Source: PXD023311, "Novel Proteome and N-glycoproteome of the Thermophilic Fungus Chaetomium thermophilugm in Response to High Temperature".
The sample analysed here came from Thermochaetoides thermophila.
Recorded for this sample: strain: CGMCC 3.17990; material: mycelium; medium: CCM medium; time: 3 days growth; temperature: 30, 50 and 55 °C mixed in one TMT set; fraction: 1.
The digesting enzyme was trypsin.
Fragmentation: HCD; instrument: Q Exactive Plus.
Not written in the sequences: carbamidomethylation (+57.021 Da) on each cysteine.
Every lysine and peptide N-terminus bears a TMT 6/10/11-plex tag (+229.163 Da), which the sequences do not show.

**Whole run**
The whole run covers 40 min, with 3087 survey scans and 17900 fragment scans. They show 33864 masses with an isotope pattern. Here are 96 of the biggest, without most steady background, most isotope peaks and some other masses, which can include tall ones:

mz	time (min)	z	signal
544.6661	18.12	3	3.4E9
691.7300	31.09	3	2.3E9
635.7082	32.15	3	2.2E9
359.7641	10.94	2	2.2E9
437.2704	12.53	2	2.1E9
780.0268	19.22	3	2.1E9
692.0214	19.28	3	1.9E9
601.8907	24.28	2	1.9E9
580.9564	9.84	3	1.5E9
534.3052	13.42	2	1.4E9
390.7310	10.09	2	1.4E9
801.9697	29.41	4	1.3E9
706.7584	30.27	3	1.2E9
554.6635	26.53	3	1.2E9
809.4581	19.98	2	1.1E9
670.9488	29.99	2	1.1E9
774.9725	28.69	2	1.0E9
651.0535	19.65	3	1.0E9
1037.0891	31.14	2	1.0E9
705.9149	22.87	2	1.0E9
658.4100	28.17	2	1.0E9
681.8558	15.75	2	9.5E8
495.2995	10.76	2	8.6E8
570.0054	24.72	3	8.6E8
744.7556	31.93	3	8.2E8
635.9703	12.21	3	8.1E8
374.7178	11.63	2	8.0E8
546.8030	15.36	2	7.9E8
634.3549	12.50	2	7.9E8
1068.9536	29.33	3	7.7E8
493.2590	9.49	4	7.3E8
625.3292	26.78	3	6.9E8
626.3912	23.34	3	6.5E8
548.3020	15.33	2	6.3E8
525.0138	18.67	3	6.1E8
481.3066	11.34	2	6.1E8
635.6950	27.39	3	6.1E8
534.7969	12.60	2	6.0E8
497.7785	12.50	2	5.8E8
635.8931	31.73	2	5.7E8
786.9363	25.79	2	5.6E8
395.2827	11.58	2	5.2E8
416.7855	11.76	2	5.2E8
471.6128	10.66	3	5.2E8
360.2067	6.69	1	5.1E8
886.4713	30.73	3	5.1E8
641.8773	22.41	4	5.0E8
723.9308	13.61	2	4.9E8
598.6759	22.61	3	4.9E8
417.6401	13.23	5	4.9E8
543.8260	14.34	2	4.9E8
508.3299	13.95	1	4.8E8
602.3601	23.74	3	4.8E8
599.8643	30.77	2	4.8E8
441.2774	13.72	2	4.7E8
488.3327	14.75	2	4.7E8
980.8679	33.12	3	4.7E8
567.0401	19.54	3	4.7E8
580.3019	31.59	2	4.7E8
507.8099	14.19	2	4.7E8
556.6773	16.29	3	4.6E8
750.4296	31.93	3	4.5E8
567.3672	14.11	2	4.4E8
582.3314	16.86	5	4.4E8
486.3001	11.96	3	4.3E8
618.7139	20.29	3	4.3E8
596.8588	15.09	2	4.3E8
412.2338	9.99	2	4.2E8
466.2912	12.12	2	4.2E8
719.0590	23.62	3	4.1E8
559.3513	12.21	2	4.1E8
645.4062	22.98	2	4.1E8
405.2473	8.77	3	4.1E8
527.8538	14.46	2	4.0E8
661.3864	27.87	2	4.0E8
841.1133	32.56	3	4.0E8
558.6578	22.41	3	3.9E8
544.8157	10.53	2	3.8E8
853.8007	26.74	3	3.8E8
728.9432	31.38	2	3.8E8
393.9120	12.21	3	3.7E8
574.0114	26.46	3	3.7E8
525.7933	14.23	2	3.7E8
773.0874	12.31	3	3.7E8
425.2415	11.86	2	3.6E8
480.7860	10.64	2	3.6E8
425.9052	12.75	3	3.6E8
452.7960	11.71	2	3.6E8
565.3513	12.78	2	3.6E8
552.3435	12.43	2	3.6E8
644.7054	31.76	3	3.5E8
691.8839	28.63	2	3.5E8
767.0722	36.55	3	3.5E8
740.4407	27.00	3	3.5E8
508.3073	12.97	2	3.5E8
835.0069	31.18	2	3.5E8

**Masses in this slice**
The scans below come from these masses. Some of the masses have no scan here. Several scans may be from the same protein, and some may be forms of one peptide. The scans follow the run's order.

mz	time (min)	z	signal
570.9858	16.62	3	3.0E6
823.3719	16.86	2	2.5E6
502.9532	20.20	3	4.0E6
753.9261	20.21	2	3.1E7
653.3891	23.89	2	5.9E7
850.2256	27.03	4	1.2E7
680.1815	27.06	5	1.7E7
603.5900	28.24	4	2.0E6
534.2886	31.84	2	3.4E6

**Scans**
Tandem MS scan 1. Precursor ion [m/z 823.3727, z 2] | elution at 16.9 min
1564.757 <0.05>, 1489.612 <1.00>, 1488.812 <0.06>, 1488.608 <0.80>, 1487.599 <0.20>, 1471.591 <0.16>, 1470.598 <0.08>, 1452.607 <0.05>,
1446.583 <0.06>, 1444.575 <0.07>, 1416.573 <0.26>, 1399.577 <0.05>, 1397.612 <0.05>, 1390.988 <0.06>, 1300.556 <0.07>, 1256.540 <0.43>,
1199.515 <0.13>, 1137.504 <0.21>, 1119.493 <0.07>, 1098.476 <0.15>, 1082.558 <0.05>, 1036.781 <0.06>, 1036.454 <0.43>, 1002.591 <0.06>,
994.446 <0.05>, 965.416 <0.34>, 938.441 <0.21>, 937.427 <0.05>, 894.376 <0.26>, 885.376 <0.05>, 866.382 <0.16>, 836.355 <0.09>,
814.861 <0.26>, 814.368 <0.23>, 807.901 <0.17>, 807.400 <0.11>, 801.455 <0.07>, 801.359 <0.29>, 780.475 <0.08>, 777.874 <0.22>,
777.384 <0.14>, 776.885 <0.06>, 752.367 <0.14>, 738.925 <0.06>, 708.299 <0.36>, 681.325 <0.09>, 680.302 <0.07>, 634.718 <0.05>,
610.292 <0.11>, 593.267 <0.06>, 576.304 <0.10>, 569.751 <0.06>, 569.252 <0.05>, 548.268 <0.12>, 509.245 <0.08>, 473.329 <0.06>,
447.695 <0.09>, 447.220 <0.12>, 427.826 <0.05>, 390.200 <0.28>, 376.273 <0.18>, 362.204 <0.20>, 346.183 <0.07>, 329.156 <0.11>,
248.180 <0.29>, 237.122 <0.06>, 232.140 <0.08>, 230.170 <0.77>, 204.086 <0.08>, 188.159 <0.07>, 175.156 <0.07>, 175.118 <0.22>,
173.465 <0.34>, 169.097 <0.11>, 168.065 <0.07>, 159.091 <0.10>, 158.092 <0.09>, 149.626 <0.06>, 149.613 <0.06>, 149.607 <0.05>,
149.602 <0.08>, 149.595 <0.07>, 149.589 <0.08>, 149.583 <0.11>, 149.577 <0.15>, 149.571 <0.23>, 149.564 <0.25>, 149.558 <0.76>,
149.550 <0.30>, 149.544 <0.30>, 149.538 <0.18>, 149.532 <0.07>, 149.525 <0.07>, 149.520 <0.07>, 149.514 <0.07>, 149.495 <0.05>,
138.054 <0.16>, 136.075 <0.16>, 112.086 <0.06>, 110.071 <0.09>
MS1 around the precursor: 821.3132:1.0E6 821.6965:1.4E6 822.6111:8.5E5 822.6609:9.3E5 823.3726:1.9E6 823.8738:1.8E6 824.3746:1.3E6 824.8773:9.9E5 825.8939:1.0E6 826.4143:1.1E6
Peptide matches:
#1 CGTCWAATYNGR, 99%
Protein: Uncharacterized protein (CTHT_0068470, G0SH28, Chaetomium thermophilum)
Fragment assignments:
- 112.086: imm R-NH3
- 136.075: imm Y
- 158.092: y1-NH3
- 159.091: imm W
- 175.118: y1
- 230.170: whole tag
- 232.140: y2
- 329.156: y3-NH3
- 346.183: y3
- 362.204: a1
- 390.200: b1
- 447.220: b2
- 509.245: y4
- 548.268: b3
- 593.267: y5-NH3
- 610.292: y5
- 680.302: a4
- 681.325: y6
- 708.299: b4
- 752.367: y7
- 814.368: precursor-H2O++
- 814.861: precursor-NH3++
- 866.382: a5
- 894.376: b5
- 938.441: y8
- 965.416: b6
- 1036.454: b7
- 1098.476: y9
- 1119.493: b8-H2O
- 1137.504: b8
- 1199.515: y10
- 1256.540: y11
- 1300.556: b9

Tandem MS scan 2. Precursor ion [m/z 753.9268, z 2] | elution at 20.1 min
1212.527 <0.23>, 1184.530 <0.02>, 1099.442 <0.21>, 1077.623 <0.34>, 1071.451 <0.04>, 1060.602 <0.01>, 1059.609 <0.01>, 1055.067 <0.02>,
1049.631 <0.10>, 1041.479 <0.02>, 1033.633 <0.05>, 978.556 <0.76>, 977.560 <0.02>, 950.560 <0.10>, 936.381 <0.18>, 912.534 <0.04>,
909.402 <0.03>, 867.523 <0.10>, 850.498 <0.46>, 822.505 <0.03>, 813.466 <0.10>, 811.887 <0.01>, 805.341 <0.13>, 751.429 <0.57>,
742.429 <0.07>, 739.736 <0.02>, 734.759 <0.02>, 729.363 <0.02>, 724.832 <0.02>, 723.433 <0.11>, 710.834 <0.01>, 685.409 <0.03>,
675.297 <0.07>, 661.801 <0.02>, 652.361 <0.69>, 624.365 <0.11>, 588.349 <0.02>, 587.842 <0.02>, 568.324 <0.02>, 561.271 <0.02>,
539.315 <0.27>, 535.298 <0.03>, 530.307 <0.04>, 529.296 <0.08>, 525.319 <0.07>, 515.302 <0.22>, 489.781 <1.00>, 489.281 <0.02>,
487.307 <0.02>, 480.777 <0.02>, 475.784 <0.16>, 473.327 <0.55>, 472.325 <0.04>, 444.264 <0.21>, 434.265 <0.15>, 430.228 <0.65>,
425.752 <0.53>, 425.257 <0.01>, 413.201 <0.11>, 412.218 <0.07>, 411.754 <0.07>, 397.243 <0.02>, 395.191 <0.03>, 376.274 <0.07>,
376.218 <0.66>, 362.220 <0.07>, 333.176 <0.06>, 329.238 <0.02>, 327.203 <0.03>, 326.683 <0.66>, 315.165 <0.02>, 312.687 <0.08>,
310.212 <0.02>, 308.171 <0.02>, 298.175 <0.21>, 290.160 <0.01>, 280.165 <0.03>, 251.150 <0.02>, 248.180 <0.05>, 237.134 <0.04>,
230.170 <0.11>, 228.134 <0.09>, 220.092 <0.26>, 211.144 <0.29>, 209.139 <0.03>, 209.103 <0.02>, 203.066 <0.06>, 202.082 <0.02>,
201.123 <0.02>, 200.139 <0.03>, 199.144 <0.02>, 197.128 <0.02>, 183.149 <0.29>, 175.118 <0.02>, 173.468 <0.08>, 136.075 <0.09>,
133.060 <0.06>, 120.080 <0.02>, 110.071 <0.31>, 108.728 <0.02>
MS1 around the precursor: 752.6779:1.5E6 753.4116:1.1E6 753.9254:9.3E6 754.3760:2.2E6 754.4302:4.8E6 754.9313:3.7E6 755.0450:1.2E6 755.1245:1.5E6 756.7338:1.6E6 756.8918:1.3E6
Peptide matches:
#1 VDAHVVQVPLSN, 99%
Protein: Uncharacterized protein (CTHT_0068470, G0SH28, Chaetomium thermophilum)
Fragment assignments:
- 110.071: imm H
- 133.060: y1
- 183.149: int. PL-CO
- 197.128: int. VP
- 199.144: int. VV
- 200.139: int. VQ-CO
- 201.123: int. LS
- 202.082: y2-H2O
- 203.066: y2-NH3
- 209.103: int. AH
- 209.139: int. HV-CO
- 211.144: int. PL
- 220.092: y2
- 228.134: int. VQ
- 230.170: whole tag
- 237.134: int. HV
- 280.165: int. PLS-H2O
- 298.175: int. PLS
- 308.171: int. AHV
- 310.212: int. VPL
- 315.165: y3-H2O
- 327.203: int. VVQ
- 329.238: b1
- 333.176: y3
- 397.243: int. VPLS
- 412.218: y4-H2O
- 413.201: y4-NH3
- 425.752: b6++
- 430.228: y4
- 444.264: b2
- 480.777: b7-H2O++
- 487.307: a3
- 489.781: b7++
- 515.302: b3
- 529.296: y5
- 530.307: b8-H2O++
- 539.315: b8++
- 587.842: b9++
- 624.365: a4
- 652.361: b4
- 723.433: a5
- 751.429: b5
- 822.505: a6
- 850.498: b6
- 950.560: a7
- 978.556: b7
- 1049.631: a8
- 1059.609: b8-H2O
- 1060.602: b8-NH3
- 1077.623: b8

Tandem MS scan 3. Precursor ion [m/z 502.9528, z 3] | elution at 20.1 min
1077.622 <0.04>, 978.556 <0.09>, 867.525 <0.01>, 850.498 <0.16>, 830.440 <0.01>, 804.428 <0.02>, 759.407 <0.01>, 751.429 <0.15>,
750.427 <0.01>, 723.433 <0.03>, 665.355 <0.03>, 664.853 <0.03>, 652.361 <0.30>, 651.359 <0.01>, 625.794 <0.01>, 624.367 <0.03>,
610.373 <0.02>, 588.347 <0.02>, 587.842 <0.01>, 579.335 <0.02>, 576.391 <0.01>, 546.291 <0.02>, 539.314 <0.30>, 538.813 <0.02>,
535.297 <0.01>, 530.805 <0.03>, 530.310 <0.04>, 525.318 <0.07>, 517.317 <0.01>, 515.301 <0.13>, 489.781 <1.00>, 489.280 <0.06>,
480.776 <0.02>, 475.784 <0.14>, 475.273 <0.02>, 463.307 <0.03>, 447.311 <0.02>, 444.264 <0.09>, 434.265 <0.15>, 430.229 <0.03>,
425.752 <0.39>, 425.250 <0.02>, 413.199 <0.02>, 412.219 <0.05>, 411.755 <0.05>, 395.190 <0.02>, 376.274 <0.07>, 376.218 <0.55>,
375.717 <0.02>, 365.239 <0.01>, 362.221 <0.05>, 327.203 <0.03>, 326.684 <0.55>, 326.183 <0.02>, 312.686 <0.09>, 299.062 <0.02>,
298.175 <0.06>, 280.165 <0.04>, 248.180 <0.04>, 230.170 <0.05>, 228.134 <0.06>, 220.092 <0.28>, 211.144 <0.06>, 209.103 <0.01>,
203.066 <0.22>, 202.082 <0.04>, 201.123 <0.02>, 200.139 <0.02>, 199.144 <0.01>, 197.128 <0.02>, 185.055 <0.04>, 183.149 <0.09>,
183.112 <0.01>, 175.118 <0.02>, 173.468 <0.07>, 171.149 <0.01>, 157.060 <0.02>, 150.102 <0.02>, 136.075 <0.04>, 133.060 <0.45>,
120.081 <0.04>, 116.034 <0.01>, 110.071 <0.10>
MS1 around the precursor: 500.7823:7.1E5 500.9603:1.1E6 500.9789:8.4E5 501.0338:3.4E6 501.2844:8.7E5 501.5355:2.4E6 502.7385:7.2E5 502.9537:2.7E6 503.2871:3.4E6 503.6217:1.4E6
Same neutral mass as scan 2, at another charge and at about the same time. Shared peaks include that scan's b7, b7++, b8, b8++, b9++, y1, y2 and y4.
Peptide matches:
#1 VDAHVVQVPLSN, 99%
Protein: Uncharacterized protein (CTHT_0068470, G0SH28, Chaetomium thermophilum)
Fragment assignments:
- 110.071: imm H
- 116.034: y1-NH3
- 133.060: y1
- 171.149: int. VV-CO
- 183.112: int. LS-H2O
- 183.149: int. PL-CO
- 197.128: int. VP
- 199.144: int. VV
- 200.139: int. VQ-CO
- 201.123: int. LS
- 202.082: y2-H2O
- 203.066: y2-NH3
- 209.103: int. AH
- 211.144: int. PL
- 220.092: y2
- 228.134: int. VQ
- 230.170: whole tag
- 280.165: int. PLS-H2O
- 298.175: int. PLS
- 326.684: b4++
- 327.203: int. VVQ
- 376.218: b5++
- 412.219: y4-H2O
- 413.199: y4-NH3
- 425.752: b6++
- 430.229: y4
- 444.264: b2
- 480.776: b7-H2O++
- 489.781: b7++
- 515.301: b3
- 530.310: b8-H2O++
- 530.805: b8-NH3++
- 539.314: b8++
- 587.842: b9++
- 588.347: b9++ iso1
- 624.367: a4
- 652.361: b4
- 723.433: a5
- 751.429: b5
- 850.498: b6
- 978.556: b7
- 1077.622: b8

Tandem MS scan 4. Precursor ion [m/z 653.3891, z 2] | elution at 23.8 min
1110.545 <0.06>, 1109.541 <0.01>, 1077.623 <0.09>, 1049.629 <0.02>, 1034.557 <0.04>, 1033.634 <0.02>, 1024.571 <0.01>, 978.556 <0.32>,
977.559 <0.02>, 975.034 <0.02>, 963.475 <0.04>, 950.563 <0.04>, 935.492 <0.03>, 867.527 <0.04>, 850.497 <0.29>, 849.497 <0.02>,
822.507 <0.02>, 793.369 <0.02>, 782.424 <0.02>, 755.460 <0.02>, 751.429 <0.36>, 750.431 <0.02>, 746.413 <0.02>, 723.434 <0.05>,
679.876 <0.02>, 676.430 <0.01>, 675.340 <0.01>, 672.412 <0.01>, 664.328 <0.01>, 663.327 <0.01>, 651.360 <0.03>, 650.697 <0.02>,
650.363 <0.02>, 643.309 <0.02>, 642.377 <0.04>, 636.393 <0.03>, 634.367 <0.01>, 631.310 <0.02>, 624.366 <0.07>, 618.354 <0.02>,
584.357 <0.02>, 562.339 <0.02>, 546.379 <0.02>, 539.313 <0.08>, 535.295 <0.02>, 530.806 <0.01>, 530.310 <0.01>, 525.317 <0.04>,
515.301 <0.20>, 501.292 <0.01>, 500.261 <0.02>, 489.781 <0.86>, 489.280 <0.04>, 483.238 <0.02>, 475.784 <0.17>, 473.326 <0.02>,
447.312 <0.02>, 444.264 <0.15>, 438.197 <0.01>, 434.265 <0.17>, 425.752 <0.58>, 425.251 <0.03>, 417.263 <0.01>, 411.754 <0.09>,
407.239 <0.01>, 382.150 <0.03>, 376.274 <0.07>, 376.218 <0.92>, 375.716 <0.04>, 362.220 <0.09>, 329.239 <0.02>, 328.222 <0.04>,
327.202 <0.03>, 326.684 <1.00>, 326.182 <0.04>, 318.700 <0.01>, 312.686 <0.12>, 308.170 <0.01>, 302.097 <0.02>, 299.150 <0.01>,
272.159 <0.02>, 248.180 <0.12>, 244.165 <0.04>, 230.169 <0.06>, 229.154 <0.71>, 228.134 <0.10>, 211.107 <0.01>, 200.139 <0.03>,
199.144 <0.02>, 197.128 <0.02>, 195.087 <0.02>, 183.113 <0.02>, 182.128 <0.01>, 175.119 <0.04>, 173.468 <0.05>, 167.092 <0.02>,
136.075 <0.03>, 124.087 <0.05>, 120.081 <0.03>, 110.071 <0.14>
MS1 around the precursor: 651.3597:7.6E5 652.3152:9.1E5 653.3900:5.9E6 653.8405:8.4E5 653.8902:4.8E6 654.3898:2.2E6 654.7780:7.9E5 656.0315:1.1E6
Relative to scan 3, the neutral mass is about 201.07 Da lighter. Recurring here: scan 3's b5, b5++, b6, b6++, b7, b7++, b8 and b8++. Shifted by that mass: scan 3's y4 to 229.154 (y2 here).
Peptide matches:
#1 VDAHVVQVPL, 99%
Protein: Uncharacterized protein (CTHT_0068470, G0SH28, Chaetomium thermophilum)
Fragment assignments:
- 110.071: imm H
- 197.128: int. VP
- 199.144: int. VV
- 200.139: int. VQ-CO
- 228.134: int. VQ
- 229.154: y2
- 230.169: whole tag
- 308.170: int. AHV
- 327.202: int. VVQ
- 328.222: y3
- 329.239: b1
- 376.218: b5++
- 407.239: int. AHVV
- 425.752: b6++
- 444.264: b2
- 489.781: b7++
- 515.301: b3
- 530.310: b8-H2O++
- 530.806: b8-NH3++
- 539.313: b8++
- 723.434: a5
- 751.429: b5
- 822.507: a6
- 850.497: b6
- 950.563: a7
- 978.556: b7
- 1049.629: a8
- 1077.623: b8

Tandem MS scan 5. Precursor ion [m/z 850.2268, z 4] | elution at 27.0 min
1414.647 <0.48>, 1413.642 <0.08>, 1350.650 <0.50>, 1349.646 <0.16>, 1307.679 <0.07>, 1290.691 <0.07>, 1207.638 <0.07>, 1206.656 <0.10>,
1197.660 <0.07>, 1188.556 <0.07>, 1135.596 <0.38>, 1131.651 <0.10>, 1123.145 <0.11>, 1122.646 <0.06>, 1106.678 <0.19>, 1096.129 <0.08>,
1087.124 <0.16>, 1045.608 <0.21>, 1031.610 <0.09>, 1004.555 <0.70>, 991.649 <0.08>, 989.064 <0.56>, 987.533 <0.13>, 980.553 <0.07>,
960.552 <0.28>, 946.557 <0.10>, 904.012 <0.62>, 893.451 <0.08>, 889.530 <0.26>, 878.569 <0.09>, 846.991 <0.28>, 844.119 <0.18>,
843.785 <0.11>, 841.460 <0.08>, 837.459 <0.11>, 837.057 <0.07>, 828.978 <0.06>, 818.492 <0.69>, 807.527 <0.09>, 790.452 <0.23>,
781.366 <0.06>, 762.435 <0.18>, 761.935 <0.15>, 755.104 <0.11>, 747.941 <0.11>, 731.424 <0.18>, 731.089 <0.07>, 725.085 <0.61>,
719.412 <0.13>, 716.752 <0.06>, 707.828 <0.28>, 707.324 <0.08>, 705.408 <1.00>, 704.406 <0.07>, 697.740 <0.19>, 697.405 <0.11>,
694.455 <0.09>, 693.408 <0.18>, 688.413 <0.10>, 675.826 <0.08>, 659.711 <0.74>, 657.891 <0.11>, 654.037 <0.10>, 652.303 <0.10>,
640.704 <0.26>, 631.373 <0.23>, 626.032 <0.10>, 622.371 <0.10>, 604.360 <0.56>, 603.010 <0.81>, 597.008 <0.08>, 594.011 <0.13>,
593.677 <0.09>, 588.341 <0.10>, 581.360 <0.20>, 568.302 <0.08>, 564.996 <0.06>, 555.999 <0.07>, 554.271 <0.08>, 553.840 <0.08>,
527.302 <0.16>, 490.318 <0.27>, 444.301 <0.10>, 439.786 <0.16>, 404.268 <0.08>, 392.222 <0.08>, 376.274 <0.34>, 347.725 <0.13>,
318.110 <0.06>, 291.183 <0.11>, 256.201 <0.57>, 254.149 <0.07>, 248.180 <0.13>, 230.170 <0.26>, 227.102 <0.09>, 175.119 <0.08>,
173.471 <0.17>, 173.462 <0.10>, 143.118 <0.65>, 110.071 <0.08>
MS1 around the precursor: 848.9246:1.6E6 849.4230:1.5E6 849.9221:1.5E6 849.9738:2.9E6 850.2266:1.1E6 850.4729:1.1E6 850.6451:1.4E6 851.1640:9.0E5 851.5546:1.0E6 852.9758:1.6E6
Peptide matches:
#1 TIHILAIDHAAHGLNIGLTAMN[+0.9840]ALTNNK with an M+1 precursor, 90%
Protein: Uncharacterized protein (CTHT_0068470, G0SH28, Chaetomium thermophilum)
Fragment assignments:
- 110.071: imm H
- 230.170: whole tag
- 291.183: b3++
- 318.110: int. AMN[+0.9840]
- 347.725: b4++
- 376.274: y1
- 404.268: b5++
- 439.786: b6++
- 444.301: b2
- 490.318: y2
- 527.302: b13+++
- 553.840: b8++
- 564.996: b14+++
- 568.302: y8++
- 581.360: b3
- 603.010: b15+++
- 604.360: y3
- 622.371: b9++
- 640.704: b16+++
- 657.891: b10++
- 659.711: b17+++
- 693.408: b11++
- 697.405: b18+++
- 697.740: b18+++ iso1
- 705.408: y4
- 731.089: b19+++
- 731.424: b19+++ iso1
- 761.935: b12++
- 762.435: b12++ iso1
- 790.452: b13++
- 807.527: b5
- 818.492: y5
- 846.991: b14++
- 878.569: b6
- 889.530: y6
- 904.012: b15++
- 960.552: b16++
- 980.553: b17-NH3++
- 987.533: y7-NH3
- 989.064: b17++
- 991.649: b7
- 1004.555: y7
- 1045.608: b18++
- 1087.124: b19-H2O++
- 1096.129: b19++
- 1106.678: b8
- 1122.646: b20-H2O++
- 1123.145: b20-NH3++
- 1131.651: b20++
- 1135.596: y8
- 1307.679: y10

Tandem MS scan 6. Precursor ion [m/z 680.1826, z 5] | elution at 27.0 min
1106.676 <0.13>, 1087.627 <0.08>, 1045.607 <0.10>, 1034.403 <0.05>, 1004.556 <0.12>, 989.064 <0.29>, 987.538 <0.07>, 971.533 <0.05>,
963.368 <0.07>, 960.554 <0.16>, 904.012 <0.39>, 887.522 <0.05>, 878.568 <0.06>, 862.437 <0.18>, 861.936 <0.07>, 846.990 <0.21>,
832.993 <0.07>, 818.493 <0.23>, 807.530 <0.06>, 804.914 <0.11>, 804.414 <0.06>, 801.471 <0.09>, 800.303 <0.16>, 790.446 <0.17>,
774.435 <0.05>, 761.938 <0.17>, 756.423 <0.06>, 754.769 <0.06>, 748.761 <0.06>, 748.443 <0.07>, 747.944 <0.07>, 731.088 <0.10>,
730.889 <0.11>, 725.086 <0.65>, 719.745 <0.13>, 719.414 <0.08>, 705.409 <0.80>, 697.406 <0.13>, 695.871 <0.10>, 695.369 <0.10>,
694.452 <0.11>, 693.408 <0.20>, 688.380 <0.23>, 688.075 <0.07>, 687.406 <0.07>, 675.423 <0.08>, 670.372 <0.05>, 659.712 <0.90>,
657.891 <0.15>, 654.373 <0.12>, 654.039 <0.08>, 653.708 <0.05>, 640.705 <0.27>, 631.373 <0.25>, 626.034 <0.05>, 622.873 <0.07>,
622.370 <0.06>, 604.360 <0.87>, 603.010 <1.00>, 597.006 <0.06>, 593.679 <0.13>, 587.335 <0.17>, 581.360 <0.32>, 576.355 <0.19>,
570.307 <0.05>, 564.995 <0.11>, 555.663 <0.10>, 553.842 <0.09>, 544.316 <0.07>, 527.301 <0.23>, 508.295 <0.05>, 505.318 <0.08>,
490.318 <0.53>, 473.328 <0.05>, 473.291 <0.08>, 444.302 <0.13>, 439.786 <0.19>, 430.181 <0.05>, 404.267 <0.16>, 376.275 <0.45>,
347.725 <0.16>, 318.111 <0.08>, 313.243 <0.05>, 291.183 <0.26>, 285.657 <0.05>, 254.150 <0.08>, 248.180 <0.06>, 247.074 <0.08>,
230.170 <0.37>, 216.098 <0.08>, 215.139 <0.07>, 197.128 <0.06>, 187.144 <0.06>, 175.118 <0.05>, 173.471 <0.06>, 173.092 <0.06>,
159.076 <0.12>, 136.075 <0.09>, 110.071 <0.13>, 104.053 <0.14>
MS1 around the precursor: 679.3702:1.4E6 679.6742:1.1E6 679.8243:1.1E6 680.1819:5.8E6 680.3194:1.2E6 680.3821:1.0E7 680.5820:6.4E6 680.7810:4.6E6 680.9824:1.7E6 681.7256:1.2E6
Peptide matches:
#1 TIHILAIDHAAHGLNIGLTAMN[+0.9840]ALTNNK, 80%
#2 TIHILAIDHAAHGLNIGLTAMNALTNNK with an M+1 precursor, 10%
Deamidation and a 13C precursor both add about 1 Da.
Protein: Uncharacterized protein (CTHT_0068470, G0SH28, Chaetomium thermophilum)
Fragment assignments (first sequence):
- 104.053: imm M
- 110.071: imm H
- 173.092: int. TA
- 187.144: int. LT-CO
- 197.128: int. LT-H2O
- 215.139: int. LT
- 216.098: int. TN
- 230.170: whole tag
- 247.074: int. MN[+0.9840]
- 291.183: b3++
- 318.111: int. AMN[+0.9840]
- 347.725: b4++
- 376.275: y1
- 404.267: b5++
- 439.786: b6++
- 444.302: b2
- 473.291: y2-NH3
- 490.318: y2
- 508.295: b12+++
- 527.301: b13+++
- 553.842: b8++
- 564.995: b14+++
- 581.360: b3
- 587.335: y3-NH3
- 603.010: b15+++
- 604.360: y3
- 622.370: b9++
- 622.873: b9++ iso1
- 640.705: b16+++
- 657.891: b10++
- 659.712: b17+++
- 688.380: y4-NH3
- 693.408: b11++
- 697.406: b18+++
- 705.409: y4
- 730.889: y12-NH3++
- 731.088: b19+++
- 754.769: b20+++
- 761.938: b12++
- 790.446: b13++
- 801.471: y5-NH3
- 807.530: b5
- 818.493: y5
- 846.990: b14++
- 878.568: b6
- 904.012: b15++
- 960.554: b16++
- 987.538: y7-NH3
- 989.064: b17++
- 1004.556: y7
- 1045.607: b18++
- 1087.627: b19-NH3++
- 1106.676: b8

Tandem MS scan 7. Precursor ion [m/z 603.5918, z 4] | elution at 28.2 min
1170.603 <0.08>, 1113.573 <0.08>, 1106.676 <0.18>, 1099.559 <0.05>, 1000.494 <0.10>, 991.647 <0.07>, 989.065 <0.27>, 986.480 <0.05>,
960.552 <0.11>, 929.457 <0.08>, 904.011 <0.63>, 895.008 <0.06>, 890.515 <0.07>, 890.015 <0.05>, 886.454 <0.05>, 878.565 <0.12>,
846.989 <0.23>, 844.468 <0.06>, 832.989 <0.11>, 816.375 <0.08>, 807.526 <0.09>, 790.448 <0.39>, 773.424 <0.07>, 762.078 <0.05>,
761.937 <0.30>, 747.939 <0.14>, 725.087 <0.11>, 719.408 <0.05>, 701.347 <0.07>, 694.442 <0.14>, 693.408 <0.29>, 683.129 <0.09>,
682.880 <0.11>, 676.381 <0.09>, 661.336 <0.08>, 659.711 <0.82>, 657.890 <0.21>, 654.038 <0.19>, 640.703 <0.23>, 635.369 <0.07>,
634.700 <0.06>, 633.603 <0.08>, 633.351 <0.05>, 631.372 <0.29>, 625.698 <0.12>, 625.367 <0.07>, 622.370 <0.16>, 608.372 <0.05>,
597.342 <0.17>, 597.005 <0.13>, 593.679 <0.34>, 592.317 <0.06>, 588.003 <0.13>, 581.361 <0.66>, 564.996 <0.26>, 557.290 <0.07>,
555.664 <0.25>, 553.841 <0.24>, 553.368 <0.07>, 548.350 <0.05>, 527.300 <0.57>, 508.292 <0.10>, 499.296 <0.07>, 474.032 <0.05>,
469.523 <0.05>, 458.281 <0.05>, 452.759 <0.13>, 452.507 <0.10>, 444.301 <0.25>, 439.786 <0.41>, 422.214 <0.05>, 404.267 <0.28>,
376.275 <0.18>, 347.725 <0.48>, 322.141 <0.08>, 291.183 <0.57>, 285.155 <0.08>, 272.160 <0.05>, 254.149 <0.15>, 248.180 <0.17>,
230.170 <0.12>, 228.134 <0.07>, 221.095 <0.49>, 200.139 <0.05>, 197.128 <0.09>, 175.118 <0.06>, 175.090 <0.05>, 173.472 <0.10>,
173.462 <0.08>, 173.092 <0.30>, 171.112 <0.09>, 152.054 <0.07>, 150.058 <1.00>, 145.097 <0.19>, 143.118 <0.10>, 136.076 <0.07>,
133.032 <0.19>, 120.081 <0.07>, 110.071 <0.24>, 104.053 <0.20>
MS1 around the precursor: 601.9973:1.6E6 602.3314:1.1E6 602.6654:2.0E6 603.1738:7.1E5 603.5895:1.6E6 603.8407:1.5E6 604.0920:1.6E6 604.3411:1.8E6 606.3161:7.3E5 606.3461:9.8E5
Peptide matches:
#1 TIHILAIDHAAHGLNIGLTAM, 99%
Protein: Uncharacterized protein (CTHT_0068470, G0SH28, Chaetomium thermophilum)
Fragment assignments:
- 104.053: imm M
- 110.071: imm H
- 143.118: int. GL-CO
- 145.097: int. TA-CO
- 150.058: y1
- 171.112: int. GL
- 173.092: int. TA
- 200.139: int. LN-CO
- 221.095: y2
- 228.134: int. LN
- 230.170: whole tag
- 254.149: int. GLT-H2O
- 272.160: int. GLT
- 285.155: int. GLN
- 291.183: b3++
- 322.141: y3
- 347.725: b4++
- 404.267: b5++
- 422.214: int. HGLN
- 439.786: b6++
- 444.301: b2
- 508.292: b12+++
- 527.300: b13+++
- 553.368: a3
- 553.841: b8++
- 564.996: b14+++
- 581.361: b3
- 622.370: b9++
- 640.703: b16+++
- 657.890: b10++
- 659.711: b17+++
- 693.408: b11++
- 694.442: b4
- 761.937: b12++
- 790.448: b13++
- 807.526: b5
- 846.989: b14++
- 878.565: b6
- 895.008: b15-H2O++
- 904.011: b15++
- 960.552: b16++
- 989.065: b17++
- 991.647: b7
- 1106.676: b8

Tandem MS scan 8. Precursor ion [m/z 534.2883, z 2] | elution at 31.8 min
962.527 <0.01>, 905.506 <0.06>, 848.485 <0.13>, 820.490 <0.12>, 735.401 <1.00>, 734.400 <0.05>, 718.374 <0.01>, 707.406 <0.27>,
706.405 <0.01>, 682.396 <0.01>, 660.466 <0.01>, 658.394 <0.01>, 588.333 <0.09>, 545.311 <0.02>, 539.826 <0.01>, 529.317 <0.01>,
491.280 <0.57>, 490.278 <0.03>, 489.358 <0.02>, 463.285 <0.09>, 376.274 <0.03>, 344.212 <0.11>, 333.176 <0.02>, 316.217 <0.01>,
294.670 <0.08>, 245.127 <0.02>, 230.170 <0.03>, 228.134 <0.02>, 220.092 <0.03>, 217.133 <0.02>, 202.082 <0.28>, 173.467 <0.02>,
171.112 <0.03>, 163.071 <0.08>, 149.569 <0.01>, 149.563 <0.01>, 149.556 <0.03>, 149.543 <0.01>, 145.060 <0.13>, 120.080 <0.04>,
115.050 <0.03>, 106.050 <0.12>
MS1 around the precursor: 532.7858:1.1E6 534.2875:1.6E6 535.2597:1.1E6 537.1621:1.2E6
Peptide matches:
#1 NFPFIGGS, 99%
Protein: Uncharacterized protein (CTHT_0068470, G0SH28, Chaetomium thermophilum)
Fragment assignments:
- 106.050: y1
- 115.050: int. GG
- 120.080: imm F
- 145.060: y2-H2O
- 163.071: y2
- 171.112: int. IG
- 202.082: y3-H2O
- 217.133: int. FP-CO
- 220.092: y3
- 228.134: int. IGG
- 230.170: whole tag
- 245.127: int. FP
- 316.217: a1
- 333.176: y4
- 344.212: b1
- 463.285: a2
- 491.280: b2
- 588.333: b3
- 707.406: a4
- 718.374: b4-NH3
- 735.401: b4
- 820.490: a5
- 848.485: b5
- 905.506: b6
- 962.527: b7

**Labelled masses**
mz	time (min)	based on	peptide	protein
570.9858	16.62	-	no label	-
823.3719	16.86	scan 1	CGTCWAATYNGR	Uncharacterized protein (G0SH28)
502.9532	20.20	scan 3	VDAHVVQVPLSN	Uncharacterized protein (G0SH28)
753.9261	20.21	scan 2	VDAHVVQVPLSN	Uncharacterized protein (G0SH28)
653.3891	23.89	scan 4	VDAHVVQVPL	Uncharacterized protein (G0SH28)
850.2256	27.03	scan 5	TIHILAIDHAAHGLNIGLTAMN[+0.9840]ALTNNK with an M+1 precursor	Uncharacterized protein (G0SH28)
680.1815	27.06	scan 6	TIHILAIDHAAHGLNIGLTAMN[+0.9840]ALTNNK (uncertain)	Uncharacterized protein (G0SH28)
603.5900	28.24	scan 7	TIHILAIDHAAHGLNIGLTAM	Uncharacterized protein (G0SH28)
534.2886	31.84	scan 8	NFPFIGGS	Uncharacterized protein (G0SH28)

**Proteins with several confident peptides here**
- Scans 1, 2, 3, 4, 5, 6, 7 and 8: 6 peptides of Uncharacterized protein (CTHT_0068470, G0SH28, Chaetomium thermophilum). These scans cover residues 60-67, 78-117 and 124-135 of its 138 residues.